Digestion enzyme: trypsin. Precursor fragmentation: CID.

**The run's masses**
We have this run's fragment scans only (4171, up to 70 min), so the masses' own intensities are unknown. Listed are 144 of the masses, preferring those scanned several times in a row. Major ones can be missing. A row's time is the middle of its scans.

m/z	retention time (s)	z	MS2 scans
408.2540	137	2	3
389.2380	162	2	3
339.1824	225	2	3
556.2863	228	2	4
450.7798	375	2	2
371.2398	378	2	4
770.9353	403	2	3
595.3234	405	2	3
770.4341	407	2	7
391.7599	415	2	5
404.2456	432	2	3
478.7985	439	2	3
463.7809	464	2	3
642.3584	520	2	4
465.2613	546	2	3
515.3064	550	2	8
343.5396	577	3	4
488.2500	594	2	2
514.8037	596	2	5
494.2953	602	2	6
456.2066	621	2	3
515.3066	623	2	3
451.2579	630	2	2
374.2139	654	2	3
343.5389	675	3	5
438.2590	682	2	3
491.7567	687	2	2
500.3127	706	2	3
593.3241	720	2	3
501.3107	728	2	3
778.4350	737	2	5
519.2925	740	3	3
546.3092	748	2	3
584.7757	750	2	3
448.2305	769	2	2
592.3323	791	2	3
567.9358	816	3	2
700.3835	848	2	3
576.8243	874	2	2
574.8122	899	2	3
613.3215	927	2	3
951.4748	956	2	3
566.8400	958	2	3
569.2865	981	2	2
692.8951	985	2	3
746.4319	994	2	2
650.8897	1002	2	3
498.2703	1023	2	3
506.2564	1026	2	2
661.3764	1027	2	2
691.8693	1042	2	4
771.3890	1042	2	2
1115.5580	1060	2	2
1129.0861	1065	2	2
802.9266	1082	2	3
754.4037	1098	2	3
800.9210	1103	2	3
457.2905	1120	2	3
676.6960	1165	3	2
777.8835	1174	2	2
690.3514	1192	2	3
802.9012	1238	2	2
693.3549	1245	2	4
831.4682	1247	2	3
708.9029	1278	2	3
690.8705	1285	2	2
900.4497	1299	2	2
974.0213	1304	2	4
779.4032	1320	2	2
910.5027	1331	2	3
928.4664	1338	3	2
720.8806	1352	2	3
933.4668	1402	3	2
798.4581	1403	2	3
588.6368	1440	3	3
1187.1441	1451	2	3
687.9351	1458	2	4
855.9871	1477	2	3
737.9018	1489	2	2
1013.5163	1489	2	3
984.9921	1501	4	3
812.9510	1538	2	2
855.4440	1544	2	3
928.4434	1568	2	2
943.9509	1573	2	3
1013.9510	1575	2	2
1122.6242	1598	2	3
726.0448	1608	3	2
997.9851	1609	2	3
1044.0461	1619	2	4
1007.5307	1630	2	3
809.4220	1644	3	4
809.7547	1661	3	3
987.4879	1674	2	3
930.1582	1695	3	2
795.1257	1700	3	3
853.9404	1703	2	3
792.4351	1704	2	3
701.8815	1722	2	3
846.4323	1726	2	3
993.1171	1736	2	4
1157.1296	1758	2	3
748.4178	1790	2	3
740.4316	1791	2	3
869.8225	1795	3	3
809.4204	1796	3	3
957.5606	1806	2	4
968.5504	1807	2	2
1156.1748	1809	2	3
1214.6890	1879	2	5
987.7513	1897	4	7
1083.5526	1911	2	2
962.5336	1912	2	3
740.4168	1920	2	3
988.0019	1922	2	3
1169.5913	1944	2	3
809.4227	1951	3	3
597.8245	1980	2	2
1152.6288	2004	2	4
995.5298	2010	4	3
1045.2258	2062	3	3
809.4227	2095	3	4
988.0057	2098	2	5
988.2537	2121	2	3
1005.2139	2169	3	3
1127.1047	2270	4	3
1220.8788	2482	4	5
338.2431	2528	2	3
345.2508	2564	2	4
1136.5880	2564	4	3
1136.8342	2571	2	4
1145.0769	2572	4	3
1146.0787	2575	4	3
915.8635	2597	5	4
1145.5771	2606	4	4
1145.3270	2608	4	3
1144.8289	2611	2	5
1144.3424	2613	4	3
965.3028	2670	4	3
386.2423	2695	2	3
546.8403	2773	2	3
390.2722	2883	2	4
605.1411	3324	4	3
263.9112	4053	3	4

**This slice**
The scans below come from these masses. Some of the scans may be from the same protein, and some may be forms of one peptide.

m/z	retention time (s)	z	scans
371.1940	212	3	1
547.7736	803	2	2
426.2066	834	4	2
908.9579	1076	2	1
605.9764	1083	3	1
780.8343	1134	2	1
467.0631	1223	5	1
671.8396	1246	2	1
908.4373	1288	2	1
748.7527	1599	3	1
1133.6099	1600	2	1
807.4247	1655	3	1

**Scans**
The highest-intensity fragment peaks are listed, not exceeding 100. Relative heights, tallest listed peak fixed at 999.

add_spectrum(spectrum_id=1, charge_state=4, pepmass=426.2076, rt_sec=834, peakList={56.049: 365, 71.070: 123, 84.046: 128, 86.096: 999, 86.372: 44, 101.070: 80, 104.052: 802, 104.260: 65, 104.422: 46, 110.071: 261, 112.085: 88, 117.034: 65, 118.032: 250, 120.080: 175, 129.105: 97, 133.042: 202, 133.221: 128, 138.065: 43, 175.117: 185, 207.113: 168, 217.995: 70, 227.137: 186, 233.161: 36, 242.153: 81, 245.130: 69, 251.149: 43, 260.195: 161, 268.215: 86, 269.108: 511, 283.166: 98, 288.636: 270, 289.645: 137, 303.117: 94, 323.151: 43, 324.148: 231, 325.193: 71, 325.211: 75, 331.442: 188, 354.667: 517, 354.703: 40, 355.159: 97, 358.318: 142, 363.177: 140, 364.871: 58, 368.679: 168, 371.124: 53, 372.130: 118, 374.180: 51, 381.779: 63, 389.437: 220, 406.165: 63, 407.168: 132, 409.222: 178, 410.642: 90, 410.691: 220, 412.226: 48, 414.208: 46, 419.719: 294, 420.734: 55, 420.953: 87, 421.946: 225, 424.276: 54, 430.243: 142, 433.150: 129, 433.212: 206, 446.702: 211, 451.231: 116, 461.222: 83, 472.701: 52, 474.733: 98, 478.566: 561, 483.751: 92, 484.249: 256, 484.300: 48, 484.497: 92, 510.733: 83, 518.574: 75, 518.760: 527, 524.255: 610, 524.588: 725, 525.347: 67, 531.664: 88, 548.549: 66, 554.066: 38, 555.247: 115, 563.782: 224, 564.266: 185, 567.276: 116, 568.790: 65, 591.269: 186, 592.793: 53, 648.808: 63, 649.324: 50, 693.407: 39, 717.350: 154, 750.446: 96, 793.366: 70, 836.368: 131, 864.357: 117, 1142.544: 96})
Annotation: [(175.117, "y1"), (283.166, "y4^2+"), (363.177, "y5^2+"), (419.719, "y6^2+"), (483.751, "y7^2+"), (648.808, "y10^2+"), (717.350, "y11^2+"), (478.566, "y11^3+"), (524.255, "y12^3+"), (269.108, "b2"), (406.165, "b3"), (288.636, "b5^2+"), (864.357, "b7"), (354.667, "y5-17^2+"), (555.247, "y8-17^2+"), (836.368, "a7"), (421.946, "precursor-17^4+"), (86.096, "imm. L/I"), (101.070, "imm. Q"), (104.052, "imm. M"), (110.071, "imm. H"), (120.080, "imm. F"), (133.042, "imm. C(cam)"), (524.588, "y12^3+ isotope")]
Best match: MHHIGC(cam)QLC(cam)FSRR
Confidence in the match: 0.90

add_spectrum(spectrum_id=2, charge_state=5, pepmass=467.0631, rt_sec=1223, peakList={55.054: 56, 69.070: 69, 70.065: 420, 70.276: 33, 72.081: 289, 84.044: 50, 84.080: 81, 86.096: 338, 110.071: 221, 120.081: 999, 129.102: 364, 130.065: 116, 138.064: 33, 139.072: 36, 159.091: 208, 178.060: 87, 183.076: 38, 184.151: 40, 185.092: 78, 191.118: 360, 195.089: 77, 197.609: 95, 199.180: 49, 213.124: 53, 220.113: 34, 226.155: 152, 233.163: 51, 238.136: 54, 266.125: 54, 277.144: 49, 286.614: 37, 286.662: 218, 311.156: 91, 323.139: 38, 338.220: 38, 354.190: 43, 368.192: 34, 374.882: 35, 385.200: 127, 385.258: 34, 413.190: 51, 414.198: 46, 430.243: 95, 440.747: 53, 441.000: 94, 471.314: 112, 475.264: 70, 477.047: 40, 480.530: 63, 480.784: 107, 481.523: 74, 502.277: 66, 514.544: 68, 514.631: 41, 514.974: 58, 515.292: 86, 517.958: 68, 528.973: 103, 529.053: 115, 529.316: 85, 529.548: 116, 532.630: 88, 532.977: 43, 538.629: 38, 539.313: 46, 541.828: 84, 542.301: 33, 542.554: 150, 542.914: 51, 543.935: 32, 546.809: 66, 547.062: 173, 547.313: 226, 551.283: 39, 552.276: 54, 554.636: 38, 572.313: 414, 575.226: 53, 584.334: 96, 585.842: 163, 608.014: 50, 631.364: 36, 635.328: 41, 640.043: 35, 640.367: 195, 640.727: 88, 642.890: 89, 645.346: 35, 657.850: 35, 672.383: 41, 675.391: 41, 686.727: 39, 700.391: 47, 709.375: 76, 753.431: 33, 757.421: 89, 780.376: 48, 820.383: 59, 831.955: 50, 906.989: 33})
Annotation: [(475.264, "y4"), (238.136, "y4^2+"), (572.313, "y5"), (286.662, "y5^2+"), (584.334, "y15^3+"), (608.014, "y16^3+"), (640.367, "y17^3+"), (413.190, "b4"), (780.376, "b8"), (831.955, "y14-17^2+"), (709.375, "b13-18^2+"), (191.118, "a2"), (385.200, "a4"), (185.092, "internal-PS"), (195.089, "internal-GH"), (226.155, "internal-PK"), (266.125, "internal-AGH"), (368.192, "internal-PAAQ"), (70.065, "imm. P"), (72.081, "imm. V"), (84.044, "imm. E-18"), (84.080, "imm. K-17"), (86.096, "imm. L/I"), (110.071, "imm. H"), (120.081, "imm. F"), (159.091, "imm. W")]
Best match: FAGHPAAQVKLEWPKVPSNVR
Confidence in the match: 0.85

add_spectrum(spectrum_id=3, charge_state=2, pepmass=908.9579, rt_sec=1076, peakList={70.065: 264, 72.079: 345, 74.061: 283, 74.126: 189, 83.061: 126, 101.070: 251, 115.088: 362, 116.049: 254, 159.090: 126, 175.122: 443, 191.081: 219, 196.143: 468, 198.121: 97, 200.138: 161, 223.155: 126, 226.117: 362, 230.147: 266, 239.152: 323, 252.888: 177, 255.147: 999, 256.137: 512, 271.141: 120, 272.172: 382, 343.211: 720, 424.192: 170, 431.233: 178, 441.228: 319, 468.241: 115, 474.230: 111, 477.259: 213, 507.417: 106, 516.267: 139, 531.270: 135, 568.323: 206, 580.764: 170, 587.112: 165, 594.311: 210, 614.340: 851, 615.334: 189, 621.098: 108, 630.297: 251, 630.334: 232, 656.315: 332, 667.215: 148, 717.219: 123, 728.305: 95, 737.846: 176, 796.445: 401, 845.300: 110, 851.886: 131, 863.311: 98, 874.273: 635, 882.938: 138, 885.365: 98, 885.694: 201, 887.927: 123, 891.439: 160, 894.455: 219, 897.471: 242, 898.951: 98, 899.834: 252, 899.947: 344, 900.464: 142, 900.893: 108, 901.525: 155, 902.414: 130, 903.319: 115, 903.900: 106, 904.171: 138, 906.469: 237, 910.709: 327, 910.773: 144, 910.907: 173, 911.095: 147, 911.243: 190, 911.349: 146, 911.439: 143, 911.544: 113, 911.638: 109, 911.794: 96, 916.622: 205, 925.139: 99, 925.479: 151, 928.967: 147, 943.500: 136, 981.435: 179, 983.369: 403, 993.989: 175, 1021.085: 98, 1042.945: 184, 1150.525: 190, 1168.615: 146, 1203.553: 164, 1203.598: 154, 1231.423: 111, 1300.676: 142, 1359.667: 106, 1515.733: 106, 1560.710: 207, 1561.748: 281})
Annotation: [(175.122, "y1"), (272.172, "y2"), (614.340, "y5"), (1150.525, "y9"), (737.846, "y12^2+"), (1561.748, "y13"), (343.211, "b3"), (568.323, "b5"), (796.445, "b7"), (925.479, "b8"), (1203.553, "b10"), (1359.667, "b12"), (255.147, "y2-17"), (441.228, "y3-17"), (239.152, "b2-17"), (899.947, "precursor-18^2+"), (70.065, "imm. P"), (72.079, "imm. V"), (101.070, "imm. Q"), (159.090, "imm. W")]
Best match: VRSPQVEEYN(deam)GVWPR
Confidence in the match: 0.99

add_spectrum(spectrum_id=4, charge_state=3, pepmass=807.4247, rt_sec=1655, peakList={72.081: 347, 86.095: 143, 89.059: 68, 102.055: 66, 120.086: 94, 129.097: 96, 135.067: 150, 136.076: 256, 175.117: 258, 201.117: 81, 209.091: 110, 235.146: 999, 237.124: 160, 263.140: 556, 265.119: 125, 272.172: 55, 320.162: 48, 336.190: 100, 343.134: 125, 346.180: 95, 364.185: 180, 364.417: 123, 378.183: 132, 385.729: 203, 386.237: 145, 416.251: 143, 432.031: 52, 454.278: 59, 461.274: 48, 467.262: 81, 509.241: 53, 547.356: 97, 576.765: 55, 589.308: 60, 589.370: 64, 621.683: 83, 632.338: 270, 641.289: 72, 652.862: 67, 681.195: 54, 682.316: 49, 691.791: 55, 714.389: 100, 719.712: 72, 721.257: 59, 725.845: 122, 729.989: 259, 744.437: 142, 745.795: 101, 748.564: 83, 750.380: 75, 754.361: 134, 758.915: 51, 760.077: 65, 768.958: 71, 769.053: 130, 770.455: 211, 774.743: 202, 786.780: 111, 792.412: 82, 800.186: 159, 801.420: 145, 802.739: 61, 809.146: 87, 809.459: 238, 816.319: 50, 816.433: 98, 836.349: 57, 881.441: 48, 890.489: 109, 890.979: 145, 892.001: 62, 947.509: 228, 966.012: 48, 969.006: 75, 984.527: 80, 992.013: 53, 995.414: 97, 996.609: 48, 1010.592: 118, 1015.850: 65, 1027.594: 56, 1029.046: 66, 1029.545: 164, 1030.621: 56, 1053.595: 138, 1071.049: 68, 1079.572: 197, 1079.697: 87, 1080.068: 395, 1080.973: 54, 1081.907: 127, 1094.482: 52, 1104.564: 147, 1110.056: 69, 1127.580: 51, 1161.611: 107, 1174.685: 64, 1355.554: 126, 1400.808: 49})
Annotation: [(175.117, "y1"), (770.455, "y7"), (385.729, "y7^2+"), (1027.594, "y10"), (1400.808, "y13"), (744.437, "y14^2+"), (890.489, "y16^2+"), (947.509, "y17^2+"), (1029.046, "y18^2+"), (1079.572, "y19^2+"), (263.140, "b2"), (364.185, "b3"), (641.289, "b5"), (1071.049, "y19-17^2+"), (346.180, "b3-18"), (509.241, "b4-18"), (235.146, "a2"), (336.190, "a3"), (801.420, "precursor-18^3+"), (461.274, "internal-SILF"), (72.081, "imm. V"), (86.095, "imm. L/I"), (102.055, "imm. E"), (136.076, "imm. Y"), (1080.068, "y19^2+ isotope")]
Best match: VYTYNYESILFSGIPEKGLAR
Confidence in the match: 0.90

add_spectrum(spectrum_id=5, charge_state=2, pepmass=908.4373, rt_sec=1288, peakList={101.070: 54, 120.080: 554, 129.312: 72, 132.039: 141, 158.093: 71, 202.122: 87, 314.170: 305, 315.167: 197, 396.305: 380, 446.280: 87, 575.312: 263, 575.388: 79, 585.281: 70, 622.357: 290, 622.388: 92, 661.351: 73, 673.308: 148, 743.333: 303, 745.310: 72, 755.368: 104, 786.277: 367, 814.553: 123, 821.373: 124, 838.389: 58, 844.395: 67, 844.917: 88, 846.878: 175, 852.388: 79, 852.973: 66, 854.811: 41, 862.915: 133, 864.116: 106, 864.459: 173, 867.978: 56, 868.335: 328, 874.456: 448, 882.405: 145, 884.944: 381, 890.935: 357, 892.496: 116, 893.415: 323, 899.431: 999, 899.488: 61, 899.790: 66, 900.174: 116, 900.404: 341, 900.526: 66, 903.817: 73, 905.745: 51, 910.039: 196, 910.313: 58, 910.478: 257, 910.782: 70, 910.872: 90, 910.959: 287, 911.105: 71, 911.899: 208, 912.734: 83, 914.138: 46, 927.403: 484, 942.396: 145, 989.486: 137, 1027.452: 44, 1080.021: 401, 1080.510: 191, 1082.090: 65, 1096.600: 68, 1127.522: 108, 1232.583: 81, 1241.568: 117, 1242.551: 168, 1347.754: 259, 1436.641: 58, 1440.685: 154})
Annotation: none made
Best match: no peptide assigned

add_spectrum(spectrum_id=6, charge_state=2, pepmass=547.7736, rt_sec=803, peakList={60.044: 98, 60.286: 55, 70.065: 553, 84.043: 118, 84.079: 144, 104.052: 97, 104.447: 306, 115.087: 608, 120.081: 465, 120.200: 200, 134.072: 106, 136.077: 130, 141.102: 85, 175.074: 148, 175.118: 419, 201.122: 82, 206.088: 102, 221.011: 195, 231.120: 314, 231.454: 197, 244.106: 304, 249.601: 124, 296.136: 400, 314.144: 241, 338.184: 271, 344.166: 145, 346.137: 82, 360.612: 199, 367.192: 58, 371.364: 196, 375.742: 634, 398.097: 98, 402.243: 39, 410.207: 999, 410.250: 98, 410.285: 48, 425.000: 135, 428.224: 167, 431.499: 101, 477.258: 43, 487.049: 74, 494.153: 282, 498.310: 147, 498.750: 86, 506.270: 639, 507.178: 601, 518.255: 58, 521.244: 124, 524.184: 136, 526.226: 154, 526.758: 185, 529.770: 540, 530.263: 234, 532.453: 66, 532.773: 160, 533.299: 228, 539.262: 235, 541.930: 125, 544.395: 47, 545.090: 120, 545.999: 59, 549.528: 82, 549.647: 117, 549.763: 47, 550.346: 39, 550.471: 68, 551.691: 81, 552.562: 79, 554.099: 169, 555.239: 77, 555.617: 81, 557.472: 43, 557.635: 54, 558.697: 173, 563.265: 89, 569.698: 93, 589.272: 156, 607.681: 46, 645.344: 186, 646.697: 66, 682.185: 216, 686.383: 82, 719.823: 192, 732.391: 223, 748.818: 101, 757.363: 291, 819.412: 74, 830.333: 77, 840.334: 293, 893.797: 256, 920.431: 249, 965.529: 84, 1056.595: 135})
Annotation: [(175.118, "y1"), (338.184, "y2"), (506.270, "y4"), (346.137, "b3"), (589.272, "b5"), (757.363, "b7"), (920.431, "b8"), (645.344, "y5-17"), (732.391, "y6-17"), (819.412, "y7-17"), (410.207, "y7-17^2+"), (84.043, "a1"), (539.262, "precursor-17^2+"), (428.224, "internal-SSRP"), (60.044, "imm. S"), (70.065, "imm. P"), (120.081, "imm. F"), (136.077, "imm. Y")]
Best match: (pyro)-QFSSRPAYR
Confidence in the match: 0.90

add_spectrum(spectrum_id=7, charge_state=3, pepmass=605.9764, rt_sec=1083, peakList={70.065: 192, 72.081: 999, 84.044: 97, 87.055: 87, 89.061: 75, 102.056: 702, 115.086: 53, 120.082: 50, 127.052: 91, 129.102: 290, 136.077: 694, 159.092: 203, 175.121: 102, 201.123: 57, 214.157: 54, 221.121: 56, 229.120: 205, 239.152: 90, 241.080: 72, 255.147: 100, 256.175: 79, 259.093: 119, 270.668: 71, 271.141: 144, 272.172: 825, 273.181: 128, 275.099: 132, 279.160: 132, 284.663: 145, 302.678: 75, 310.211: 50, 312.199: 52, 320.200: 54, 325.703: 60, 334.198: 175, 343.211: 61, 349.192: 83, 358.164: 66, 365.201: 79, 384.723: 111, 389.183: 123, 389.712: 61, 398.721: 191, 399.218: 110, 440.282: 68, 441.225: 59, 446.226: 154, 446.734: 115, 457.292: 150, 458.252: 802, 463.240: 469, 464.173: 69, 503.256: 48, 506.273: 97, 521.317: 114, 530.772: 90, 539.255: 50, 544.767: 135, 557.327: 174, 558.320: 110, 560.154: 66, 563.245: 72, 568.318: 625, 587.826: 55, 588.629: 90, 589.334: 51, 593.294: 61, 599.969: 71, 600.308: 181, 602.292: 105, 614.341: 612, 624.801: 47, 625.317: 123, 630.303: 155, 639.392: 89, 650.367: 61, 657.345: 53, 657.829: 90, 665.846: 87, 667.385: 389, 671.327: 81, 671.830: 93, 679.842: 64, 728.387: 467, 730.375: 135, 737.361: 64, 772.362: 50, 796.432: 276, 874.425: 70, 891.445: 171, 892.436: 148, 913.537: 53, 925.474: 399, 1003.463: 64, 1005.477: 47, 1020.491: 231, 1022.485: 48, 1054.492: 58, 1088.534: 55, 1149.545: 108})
Against scan 3, the neutral mass is about 0.99 Da lighter. The peaks in common include that scan's b3, b5, b7, b8, y1, y2 and y5. Shifted by that mass, divided by the ion's charge: scan 3's y9 to 1149.545, y12^2+ to 737.361.
Annotation: [(175.121, "y1"), (272.172, "y2"), (458.252, "y3"), (557.327, "y4"), (279.160, "y4^2+"), (614.341, "y5"), (728.387, "y6"), (891.445, "y7"), (446.226, "y7^2+"), (1020.491, "y8"), (1149.545, "y9"), (624.801, "y10^2+"), (737.361, "y12^2+"), (256.175, "b2"), (343.211, "b3"), (568.318, "b5"), (284.663, "b5^2+"), (667.385, "b6"), (334.198, "b6^2+"), (796.432, "b7"), (398.721, "b7^2+"), (925.474, "b8"), (463.240, "b8^2+"), (1088.534, "b9"), (544.767, "b9^2+"), (630.303, "b11^2+"), (679.842, "b12^2+"), (255.147, "y2-17"), (441.225, "y3-17"), (874.425, "y7-17"), (1003.463, "y8-17"), (772.362, "y13-17^2+"), (239.152, "b2-17"), (650.367, "b6-17"), (389.712, "b7-18^2+"), (671.327, "b12-17^2+"), (639.392, "a6"), (599.969, "precursor-18^3+"), (600.308, "precursor-17^3+"), (201.123, "internal-VE-28"), (229.120, "internal-VE"), (241.080, "internal-EE-18"), (259.093, "internal-EE"), (271.141, "internal-NGV"), (358.164, "internal-VEE"), (70.065, "imm. P"), (72.081, "imm. V"), (84.044, "imm. E-18"), (87.055, "imm. N"), (102.056, "imm. E"), (136.077, "imm. Y"), (159.092, "imm. W"), (671.830, "b12-17^2+ isotope")]
Best match: VRSPQVEEYNGVWPR
Confidence in the match: 0.99

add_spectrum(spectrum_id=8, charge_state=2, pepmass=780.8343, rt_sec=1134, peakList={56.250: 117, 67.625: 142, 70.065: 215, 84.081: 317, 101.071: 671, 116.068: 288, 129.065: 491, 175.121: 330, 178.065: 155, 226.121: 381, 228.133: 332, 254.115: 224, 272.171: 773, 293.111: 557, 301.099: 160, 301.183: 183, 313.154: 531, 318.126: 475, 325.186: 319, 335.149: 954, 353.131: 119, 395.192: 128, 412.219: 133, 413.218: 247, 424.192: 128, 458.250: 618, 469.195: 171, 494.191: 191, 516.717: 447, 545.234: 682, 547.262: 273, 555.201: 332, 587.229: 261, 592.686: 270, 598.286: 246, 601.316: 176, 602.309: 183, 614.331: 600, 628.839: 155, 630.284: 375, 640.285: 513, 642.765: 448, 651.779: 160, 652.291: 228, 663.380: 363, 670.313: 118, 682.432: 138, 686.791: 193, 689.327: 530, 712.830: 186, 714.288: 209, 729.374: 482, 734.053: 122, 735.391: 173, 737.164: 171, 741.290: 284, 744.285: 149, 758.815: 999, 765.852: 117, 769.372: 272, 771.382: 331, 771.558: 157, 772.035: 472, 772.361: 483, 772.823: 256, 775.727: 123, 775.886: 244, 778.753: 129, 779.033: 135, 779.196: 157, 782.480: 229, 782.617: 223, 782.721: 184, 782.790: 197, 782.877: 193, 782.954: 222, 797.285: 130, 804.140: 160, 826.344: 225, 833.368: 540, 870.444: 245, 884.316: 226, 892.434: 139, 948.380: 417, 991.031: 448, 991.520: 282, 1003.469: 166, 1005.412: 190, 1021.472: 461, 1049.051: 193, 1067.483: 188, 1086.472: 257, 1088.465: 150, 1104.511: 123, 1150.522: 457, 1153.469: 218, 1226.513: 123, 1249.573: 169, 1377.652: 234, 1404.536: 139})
Annotation: none made
Best match: unidentified

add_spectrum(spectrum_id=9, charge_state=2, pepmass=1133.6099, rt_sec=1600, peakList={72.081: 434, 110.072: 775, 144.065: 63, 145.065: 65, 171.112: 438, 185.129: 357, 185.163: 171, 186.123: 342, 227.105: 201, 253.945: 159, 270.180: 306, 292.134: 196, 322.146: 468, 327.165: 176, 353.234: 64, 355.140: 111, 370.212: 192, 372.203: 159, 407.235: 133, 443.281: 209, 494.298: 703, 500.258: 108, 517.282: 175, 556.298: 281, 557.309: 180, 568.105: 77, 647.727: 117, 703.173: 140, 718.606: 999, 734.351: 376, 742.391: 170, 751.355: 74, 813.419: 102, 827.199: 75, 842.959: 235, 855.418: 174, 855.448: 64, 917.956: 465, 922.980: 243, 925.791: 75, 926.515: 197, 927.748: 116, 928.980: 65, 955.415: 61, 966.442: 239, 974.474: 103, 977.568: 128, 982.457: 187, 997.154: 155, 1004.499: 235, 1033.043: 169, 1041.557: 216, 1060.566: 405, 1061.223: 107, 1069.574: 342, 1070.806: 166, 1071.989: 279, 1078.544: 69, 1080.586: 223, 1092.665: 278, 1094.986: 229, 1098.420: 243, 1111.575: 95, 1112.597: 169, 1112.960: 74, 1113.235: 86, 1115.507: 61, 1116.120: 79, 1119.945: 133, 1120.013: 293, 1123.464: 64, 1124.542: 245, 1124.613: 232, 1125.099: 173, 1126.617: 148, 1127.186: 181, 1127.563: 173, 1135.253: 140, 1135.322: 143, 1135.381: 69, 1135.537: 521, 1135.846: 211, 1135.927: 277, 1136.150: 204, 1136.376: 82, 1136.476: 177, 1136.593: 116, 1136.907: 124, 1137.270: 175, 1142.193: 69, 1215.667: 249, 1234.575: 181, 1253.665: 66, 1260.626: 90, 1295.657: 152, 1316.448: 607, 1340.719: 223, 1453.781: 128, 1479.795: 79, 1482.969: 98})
Annotation: none made
Best match: none found

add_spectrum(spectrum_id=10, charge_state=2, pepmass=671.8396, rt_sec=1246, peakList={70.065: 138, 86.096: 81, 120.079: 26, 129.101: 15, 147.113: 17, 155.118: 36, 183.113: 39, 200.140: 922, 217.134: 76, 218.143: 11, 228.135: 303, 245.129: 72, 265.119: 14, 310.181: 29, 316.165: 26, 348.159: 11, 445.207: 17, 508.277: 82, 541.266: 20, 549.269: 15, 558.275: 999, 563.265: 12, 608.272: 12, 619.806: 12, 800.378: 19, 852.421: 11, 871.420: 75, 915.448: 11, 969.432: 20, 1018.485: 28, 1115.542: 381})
Annotation: [(147.113, "y1"), (508.277, "y4"), (800.378, "y6"), (871.420, "y7"), (1018.485, "y8"), (1115.542, "y9"), (558.275, "y9^2+"), (228.135, "b2"), (129.101, "y1-18"), (549.269, "y9-18^2+"), (200.140, "a2"), (217.134, "internal-PF-28"), (245.129, "internal-PF"), (265.119, "internal-TY"), (316.165, "internal-PFA"), (445.207, "internal-PFAE"), (608.272, "internal-PFAEY"), (70.065, "imm. P"), (86.096, "imm. L/I"), (120.079, "imm. F")]
Best match: NIPFAEYPTYK
Confidence in the match: 0.99

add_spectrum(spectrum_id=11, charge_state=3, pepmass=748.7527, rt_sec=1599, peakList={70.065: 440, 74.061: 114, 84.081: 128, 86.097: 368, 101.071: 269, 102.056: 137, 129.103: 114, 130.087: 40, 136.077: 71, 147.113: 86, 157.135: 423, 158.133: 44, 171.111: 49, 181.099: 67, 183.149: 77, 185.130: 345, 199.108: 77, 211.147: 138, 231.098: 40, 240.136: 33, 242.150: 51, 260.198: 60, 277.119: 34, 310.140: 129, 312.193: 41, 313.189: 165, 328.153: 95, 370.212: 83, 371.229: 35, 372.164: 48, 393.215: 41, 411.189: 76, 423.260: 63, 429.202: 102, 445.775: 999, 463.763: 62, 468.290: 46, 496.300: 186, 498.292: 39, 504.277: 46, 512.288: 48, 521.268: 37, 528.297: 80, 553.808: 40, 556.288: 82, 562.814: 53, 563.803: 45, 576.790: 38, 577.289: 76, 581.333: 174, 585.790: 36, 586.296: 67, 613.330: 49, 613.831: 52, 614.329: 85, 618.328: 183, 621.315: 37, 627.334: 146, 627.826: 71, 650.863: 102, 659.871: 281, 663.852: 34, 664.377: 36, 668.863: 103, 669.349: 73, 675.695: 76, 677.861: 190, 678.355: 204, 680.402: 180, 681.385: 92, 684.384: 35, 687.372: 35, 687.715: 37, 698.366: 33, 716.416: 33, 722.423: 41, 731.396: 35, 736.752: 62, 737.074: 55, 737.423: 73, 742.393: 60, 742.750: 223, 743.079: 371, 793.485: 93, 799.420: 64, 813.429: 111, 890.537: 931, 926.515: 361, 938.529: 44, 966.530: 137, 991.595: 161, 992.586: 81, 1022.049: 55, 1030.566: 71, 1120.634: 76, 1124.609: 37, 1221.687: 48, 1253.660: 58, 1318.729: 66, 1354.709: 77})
Annotation: [(147.113, "y1"), (74.061, "y1^2+"), (260.198, "y2"), (423.260, "y3"), (581.333, "y5"), (680.402, "y6"), (793.485, "y7"), (890.537, "y8"), (445.775, "y8^2+"), (991.595, "y9"), (496.300, "y9^2+"), (1120.634, "y10"), (1221.687, "y11"), (1318.729, "y12"), (659.871, "y12^2+"), (716.416, "y13^2+"), (966.530, "y17^2+"), (1030.566, "y18^2+"), (185.130, "b2"), (313.189, "b3"), (370.212, "b4"), (556.288, "b5"), (684.384, "b6"), (813.429, "b7"), (926.515, "b8"), (463.763, "b8^2+"), (512.288, "b9^2+"), (1124.609, "b10"), (562.814, "b10^2+"), (1253.660, "b11"), (627.334, "b11^2+"), (1354.709, "b12"), (677.861, "b12^2+"), (129.103, "y1-18"), (130.087, "y1-17"), (650.863, "y12-18^2+"), (1022.049, "y18-17^2+"), (553.808, "b10-18^2+"), (618.328, "b11-18^2+"), (668.863, "b12-18^2+"), (669.349, "b12-17^2+"), (157.135, "a2"), (528.297, "a5"), (742.750, "precursor-18^3+"), (743.079, "precursor-17^3+"), (181.099, "internal-PT-18"), (183.149, "internal-LP-28"), (199.108, "internal-PT"), (211.147, "internal-LP"), (231.098, "internal-TE"), (242.150, "internal-LQ"), (310.140, "internal-PTE-18"), (312.193, "internal-LPT"), (328.153, "internal-PTE"), (371.229, "internal-KEL"), (429.202, "internal-PTET"), (70.065, "imm. P"), (84.081, "imm. K-17"), (86.097, "imm. L/I"), (101.071, "imm. Q"), (102.056, "imm. E"), (136.077, "imm. Y")]
Best match: ALQGWKELPTETPLVSAYLK
Confidence in the match: 0.99

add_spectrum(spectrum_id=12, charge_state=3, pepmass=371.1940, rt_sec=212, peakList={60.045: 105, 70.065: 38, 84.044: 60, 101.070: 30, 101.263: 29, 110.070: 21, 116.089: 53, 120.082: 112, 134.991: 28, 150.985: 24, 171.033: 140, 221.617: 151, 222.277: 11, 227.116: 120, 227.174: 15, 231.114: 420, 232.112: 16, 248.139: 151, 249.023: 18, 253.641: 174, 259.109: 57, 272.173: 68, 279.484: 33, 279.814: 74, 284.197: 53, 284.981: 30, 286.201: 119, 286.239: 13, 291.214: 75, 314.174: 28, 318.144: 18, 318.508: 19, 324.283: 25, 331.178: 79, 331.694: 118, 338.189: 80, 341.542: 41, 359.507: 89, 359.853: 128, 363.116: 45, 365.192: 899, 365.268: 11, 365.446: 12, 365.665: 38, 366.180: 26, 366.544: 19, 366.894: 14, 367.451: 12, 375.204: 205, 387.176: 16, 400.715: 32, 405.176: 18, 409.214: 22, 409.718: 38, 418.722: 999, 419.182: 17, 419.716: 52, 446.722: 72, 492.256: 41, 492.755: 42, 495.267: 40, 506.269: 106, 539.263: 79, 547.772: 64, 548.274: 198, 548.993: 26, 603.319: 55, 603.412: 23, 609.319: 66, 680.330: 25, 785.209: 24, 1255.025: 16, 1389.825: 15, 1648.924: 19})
Annotation: [(338.189, "y2"), (409.214, "y3"), (506.269, "y4"), (253.641, "y4^2+"), (331.694, "y5^2+"), (375.204, "y6^2+"), (418.722, "y7^2+"), (279.484, "y7^3+"), (492.256, "y8^2+"), (409.718, "y7-18^2+"), (259.109, "b2-17"), (101.070, "a1"), (248.139, "a2"), (365.192, "precursor-18^3+"), (60.045, "imm. S"), (70.065, "imm. P"), (84.044, "imm. Q-17"), (120.082, "imm. F"), (492.755, "y8^2+ isotope")]
Best match: QFSSRPAYR
Confidence in the match: 0.99

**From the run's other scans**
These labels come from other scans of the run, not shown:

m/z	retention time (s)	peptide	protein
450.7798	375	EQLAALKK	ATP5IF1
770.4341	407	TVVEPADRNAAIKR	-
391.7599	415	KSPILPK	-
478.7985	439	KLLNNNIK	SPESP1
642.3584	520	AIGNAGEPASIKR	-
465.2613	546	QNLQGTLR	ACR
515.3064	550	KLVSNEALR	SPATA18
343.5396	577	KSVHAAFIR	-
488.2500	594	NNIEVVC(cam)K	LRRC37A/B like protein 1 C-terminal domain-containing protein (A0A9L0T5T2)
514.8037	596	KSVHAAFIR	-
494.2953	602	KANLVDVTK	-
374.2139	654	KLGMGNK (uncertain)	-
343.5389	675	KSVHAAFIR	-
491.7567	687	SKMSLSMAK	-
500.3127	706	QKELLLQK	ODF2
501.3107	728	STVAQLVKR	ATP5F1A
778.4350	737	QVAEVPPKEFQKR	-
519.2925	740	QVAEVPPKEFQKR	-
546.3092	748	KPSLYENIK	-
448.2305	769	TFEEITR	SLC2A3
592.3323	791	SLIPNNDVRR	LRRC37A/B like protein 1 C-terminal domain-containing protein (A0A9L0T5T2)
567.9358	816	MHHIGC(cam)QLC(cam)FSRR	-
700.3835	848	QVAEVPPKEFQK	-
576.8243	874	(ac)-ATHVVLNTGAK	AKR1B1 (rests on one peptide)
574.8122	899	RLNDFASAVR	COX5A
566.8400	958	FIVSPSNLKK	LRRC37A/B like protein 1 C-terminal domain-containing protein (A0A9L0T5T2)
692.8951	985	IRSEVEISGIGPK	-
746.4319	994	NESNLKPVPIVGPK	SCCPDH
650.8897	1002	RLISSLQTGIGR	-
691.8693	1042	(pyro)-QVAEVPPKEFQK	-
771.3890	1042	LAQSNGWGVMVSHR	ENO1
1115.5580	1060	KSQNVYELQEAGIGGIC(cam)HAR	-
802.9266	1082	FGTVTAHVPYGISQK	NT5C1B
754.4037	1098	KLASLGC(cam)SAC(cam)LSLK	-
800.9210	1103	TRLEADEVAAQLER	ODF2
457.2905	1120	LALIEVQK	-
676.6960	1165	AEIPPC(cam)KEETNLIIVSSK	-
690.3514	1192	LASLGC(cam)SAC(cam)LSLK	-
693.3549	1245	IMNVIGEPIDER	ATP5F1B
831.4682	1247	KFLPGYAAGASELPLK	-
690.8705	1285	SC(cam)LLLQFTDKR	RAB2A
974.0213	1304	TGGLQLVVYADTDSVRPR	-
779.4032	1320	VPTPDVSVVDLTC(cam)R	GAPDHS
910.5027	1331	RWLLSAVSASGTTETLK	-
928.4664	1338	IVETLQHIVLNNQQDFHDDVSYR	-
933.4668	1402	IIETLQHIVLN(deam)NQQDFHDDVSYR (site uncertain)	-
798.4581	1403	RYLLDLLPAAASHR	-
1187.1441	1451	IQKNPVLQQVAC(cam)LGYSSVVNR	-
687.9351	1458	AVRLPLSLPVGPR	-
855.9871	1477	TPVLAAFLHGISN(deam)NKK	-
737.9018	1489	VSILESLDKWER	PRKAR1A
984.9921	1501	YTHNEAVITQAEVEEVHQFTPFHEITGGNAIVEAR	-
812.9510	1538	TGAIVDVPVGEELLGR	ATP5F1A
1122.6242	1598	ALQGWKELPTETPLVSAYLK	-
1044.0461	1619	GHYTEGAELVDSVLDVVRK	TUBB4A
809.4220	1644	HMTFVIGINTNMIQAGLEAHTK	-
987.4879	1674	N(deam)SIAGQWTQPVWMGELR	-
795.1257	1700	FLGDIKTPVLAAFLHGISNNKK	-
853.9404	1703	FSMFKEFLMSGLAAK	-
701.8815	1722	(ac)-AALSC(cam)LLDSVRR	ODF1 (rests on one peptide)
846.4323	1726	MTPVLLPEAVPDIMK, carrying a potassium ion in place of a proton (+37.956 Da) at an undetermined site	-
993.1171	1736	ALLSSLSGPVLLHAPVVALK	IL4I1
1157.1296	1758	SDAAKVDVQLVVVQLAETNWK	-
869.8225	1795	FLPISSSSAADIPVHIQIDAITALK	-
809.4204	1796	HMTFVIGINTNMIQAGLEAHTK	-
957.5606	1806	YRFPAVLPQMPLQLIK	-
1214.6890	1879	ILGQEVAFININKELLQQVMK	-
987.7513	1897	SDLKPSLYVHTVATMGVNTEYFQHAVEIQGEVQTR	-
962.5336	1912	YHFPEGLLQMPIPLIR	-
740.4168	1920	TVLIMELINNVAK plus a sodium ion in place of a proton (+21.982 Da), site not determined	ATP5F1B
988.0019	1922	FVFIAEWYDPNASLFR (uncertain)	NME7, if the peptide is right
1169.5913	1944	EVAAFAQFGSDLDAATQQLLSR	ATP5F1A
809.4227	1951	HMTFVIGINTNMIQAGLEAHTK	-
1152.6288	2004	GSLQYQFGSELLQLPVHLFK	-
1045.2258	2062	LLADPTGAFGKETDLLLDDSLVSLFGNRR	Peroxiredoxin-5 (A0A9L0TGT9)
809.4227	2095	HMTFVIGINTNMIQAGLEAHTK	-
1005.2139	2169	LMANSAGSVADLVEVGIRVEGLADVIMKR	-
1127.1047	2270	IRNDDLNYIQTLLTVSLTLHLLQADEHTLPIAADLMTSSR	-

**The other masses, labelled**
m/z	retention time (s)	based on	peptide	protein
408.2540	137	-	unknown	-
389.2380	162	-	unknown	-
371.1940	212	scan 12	QFSSRPAYR	-
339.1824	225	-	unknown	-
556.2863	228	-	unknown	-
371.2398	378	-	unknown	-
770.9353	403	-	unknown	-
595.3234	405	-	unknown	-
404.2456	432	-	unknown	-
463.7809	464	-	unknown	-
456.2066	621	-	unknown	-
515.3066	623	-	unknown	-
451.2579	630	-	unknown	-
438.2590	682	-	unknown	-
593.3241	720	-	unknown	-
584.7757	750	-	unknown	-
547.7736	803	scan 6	(pyro)-QFSSRPAYR	-
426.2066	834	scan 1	MHHIGC(cam)QLC(cam)FSRR	-
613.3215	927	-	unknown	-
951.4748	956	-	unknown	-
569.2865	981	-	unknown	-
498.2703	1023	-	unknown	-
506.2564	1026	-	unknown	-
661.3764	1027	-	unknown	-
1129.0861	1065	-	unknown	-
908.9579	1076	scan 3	VRSPQVEEYN(deam)GVWPR	-
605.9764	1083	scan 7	VRSPQVEEYNGVWPR	-
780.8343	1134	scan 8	unknown	-
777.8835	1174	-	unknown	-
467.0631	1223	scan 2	FAGHPAAQVKLEWPKVPSNVR	-
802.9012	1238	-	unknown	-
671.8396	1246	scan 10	NIPFAEYPTYK	-
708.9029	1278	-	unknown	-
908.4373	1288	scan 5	unknown	-
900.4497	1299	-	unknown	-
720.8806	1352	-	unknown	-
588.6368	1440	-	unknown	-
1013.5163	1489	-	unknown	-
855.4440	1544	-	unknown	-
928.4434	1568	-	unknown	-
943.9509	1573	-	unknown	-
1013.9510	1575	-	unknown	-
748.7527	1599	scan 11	ALQGWKELPTETPLVSAYLK	-
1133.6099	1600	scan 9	unknown	-
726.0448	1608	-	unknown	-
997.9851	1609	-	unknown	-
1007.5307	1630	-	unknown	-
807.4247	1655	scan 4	VYTYNYESILFSGIPEKGLAR	-
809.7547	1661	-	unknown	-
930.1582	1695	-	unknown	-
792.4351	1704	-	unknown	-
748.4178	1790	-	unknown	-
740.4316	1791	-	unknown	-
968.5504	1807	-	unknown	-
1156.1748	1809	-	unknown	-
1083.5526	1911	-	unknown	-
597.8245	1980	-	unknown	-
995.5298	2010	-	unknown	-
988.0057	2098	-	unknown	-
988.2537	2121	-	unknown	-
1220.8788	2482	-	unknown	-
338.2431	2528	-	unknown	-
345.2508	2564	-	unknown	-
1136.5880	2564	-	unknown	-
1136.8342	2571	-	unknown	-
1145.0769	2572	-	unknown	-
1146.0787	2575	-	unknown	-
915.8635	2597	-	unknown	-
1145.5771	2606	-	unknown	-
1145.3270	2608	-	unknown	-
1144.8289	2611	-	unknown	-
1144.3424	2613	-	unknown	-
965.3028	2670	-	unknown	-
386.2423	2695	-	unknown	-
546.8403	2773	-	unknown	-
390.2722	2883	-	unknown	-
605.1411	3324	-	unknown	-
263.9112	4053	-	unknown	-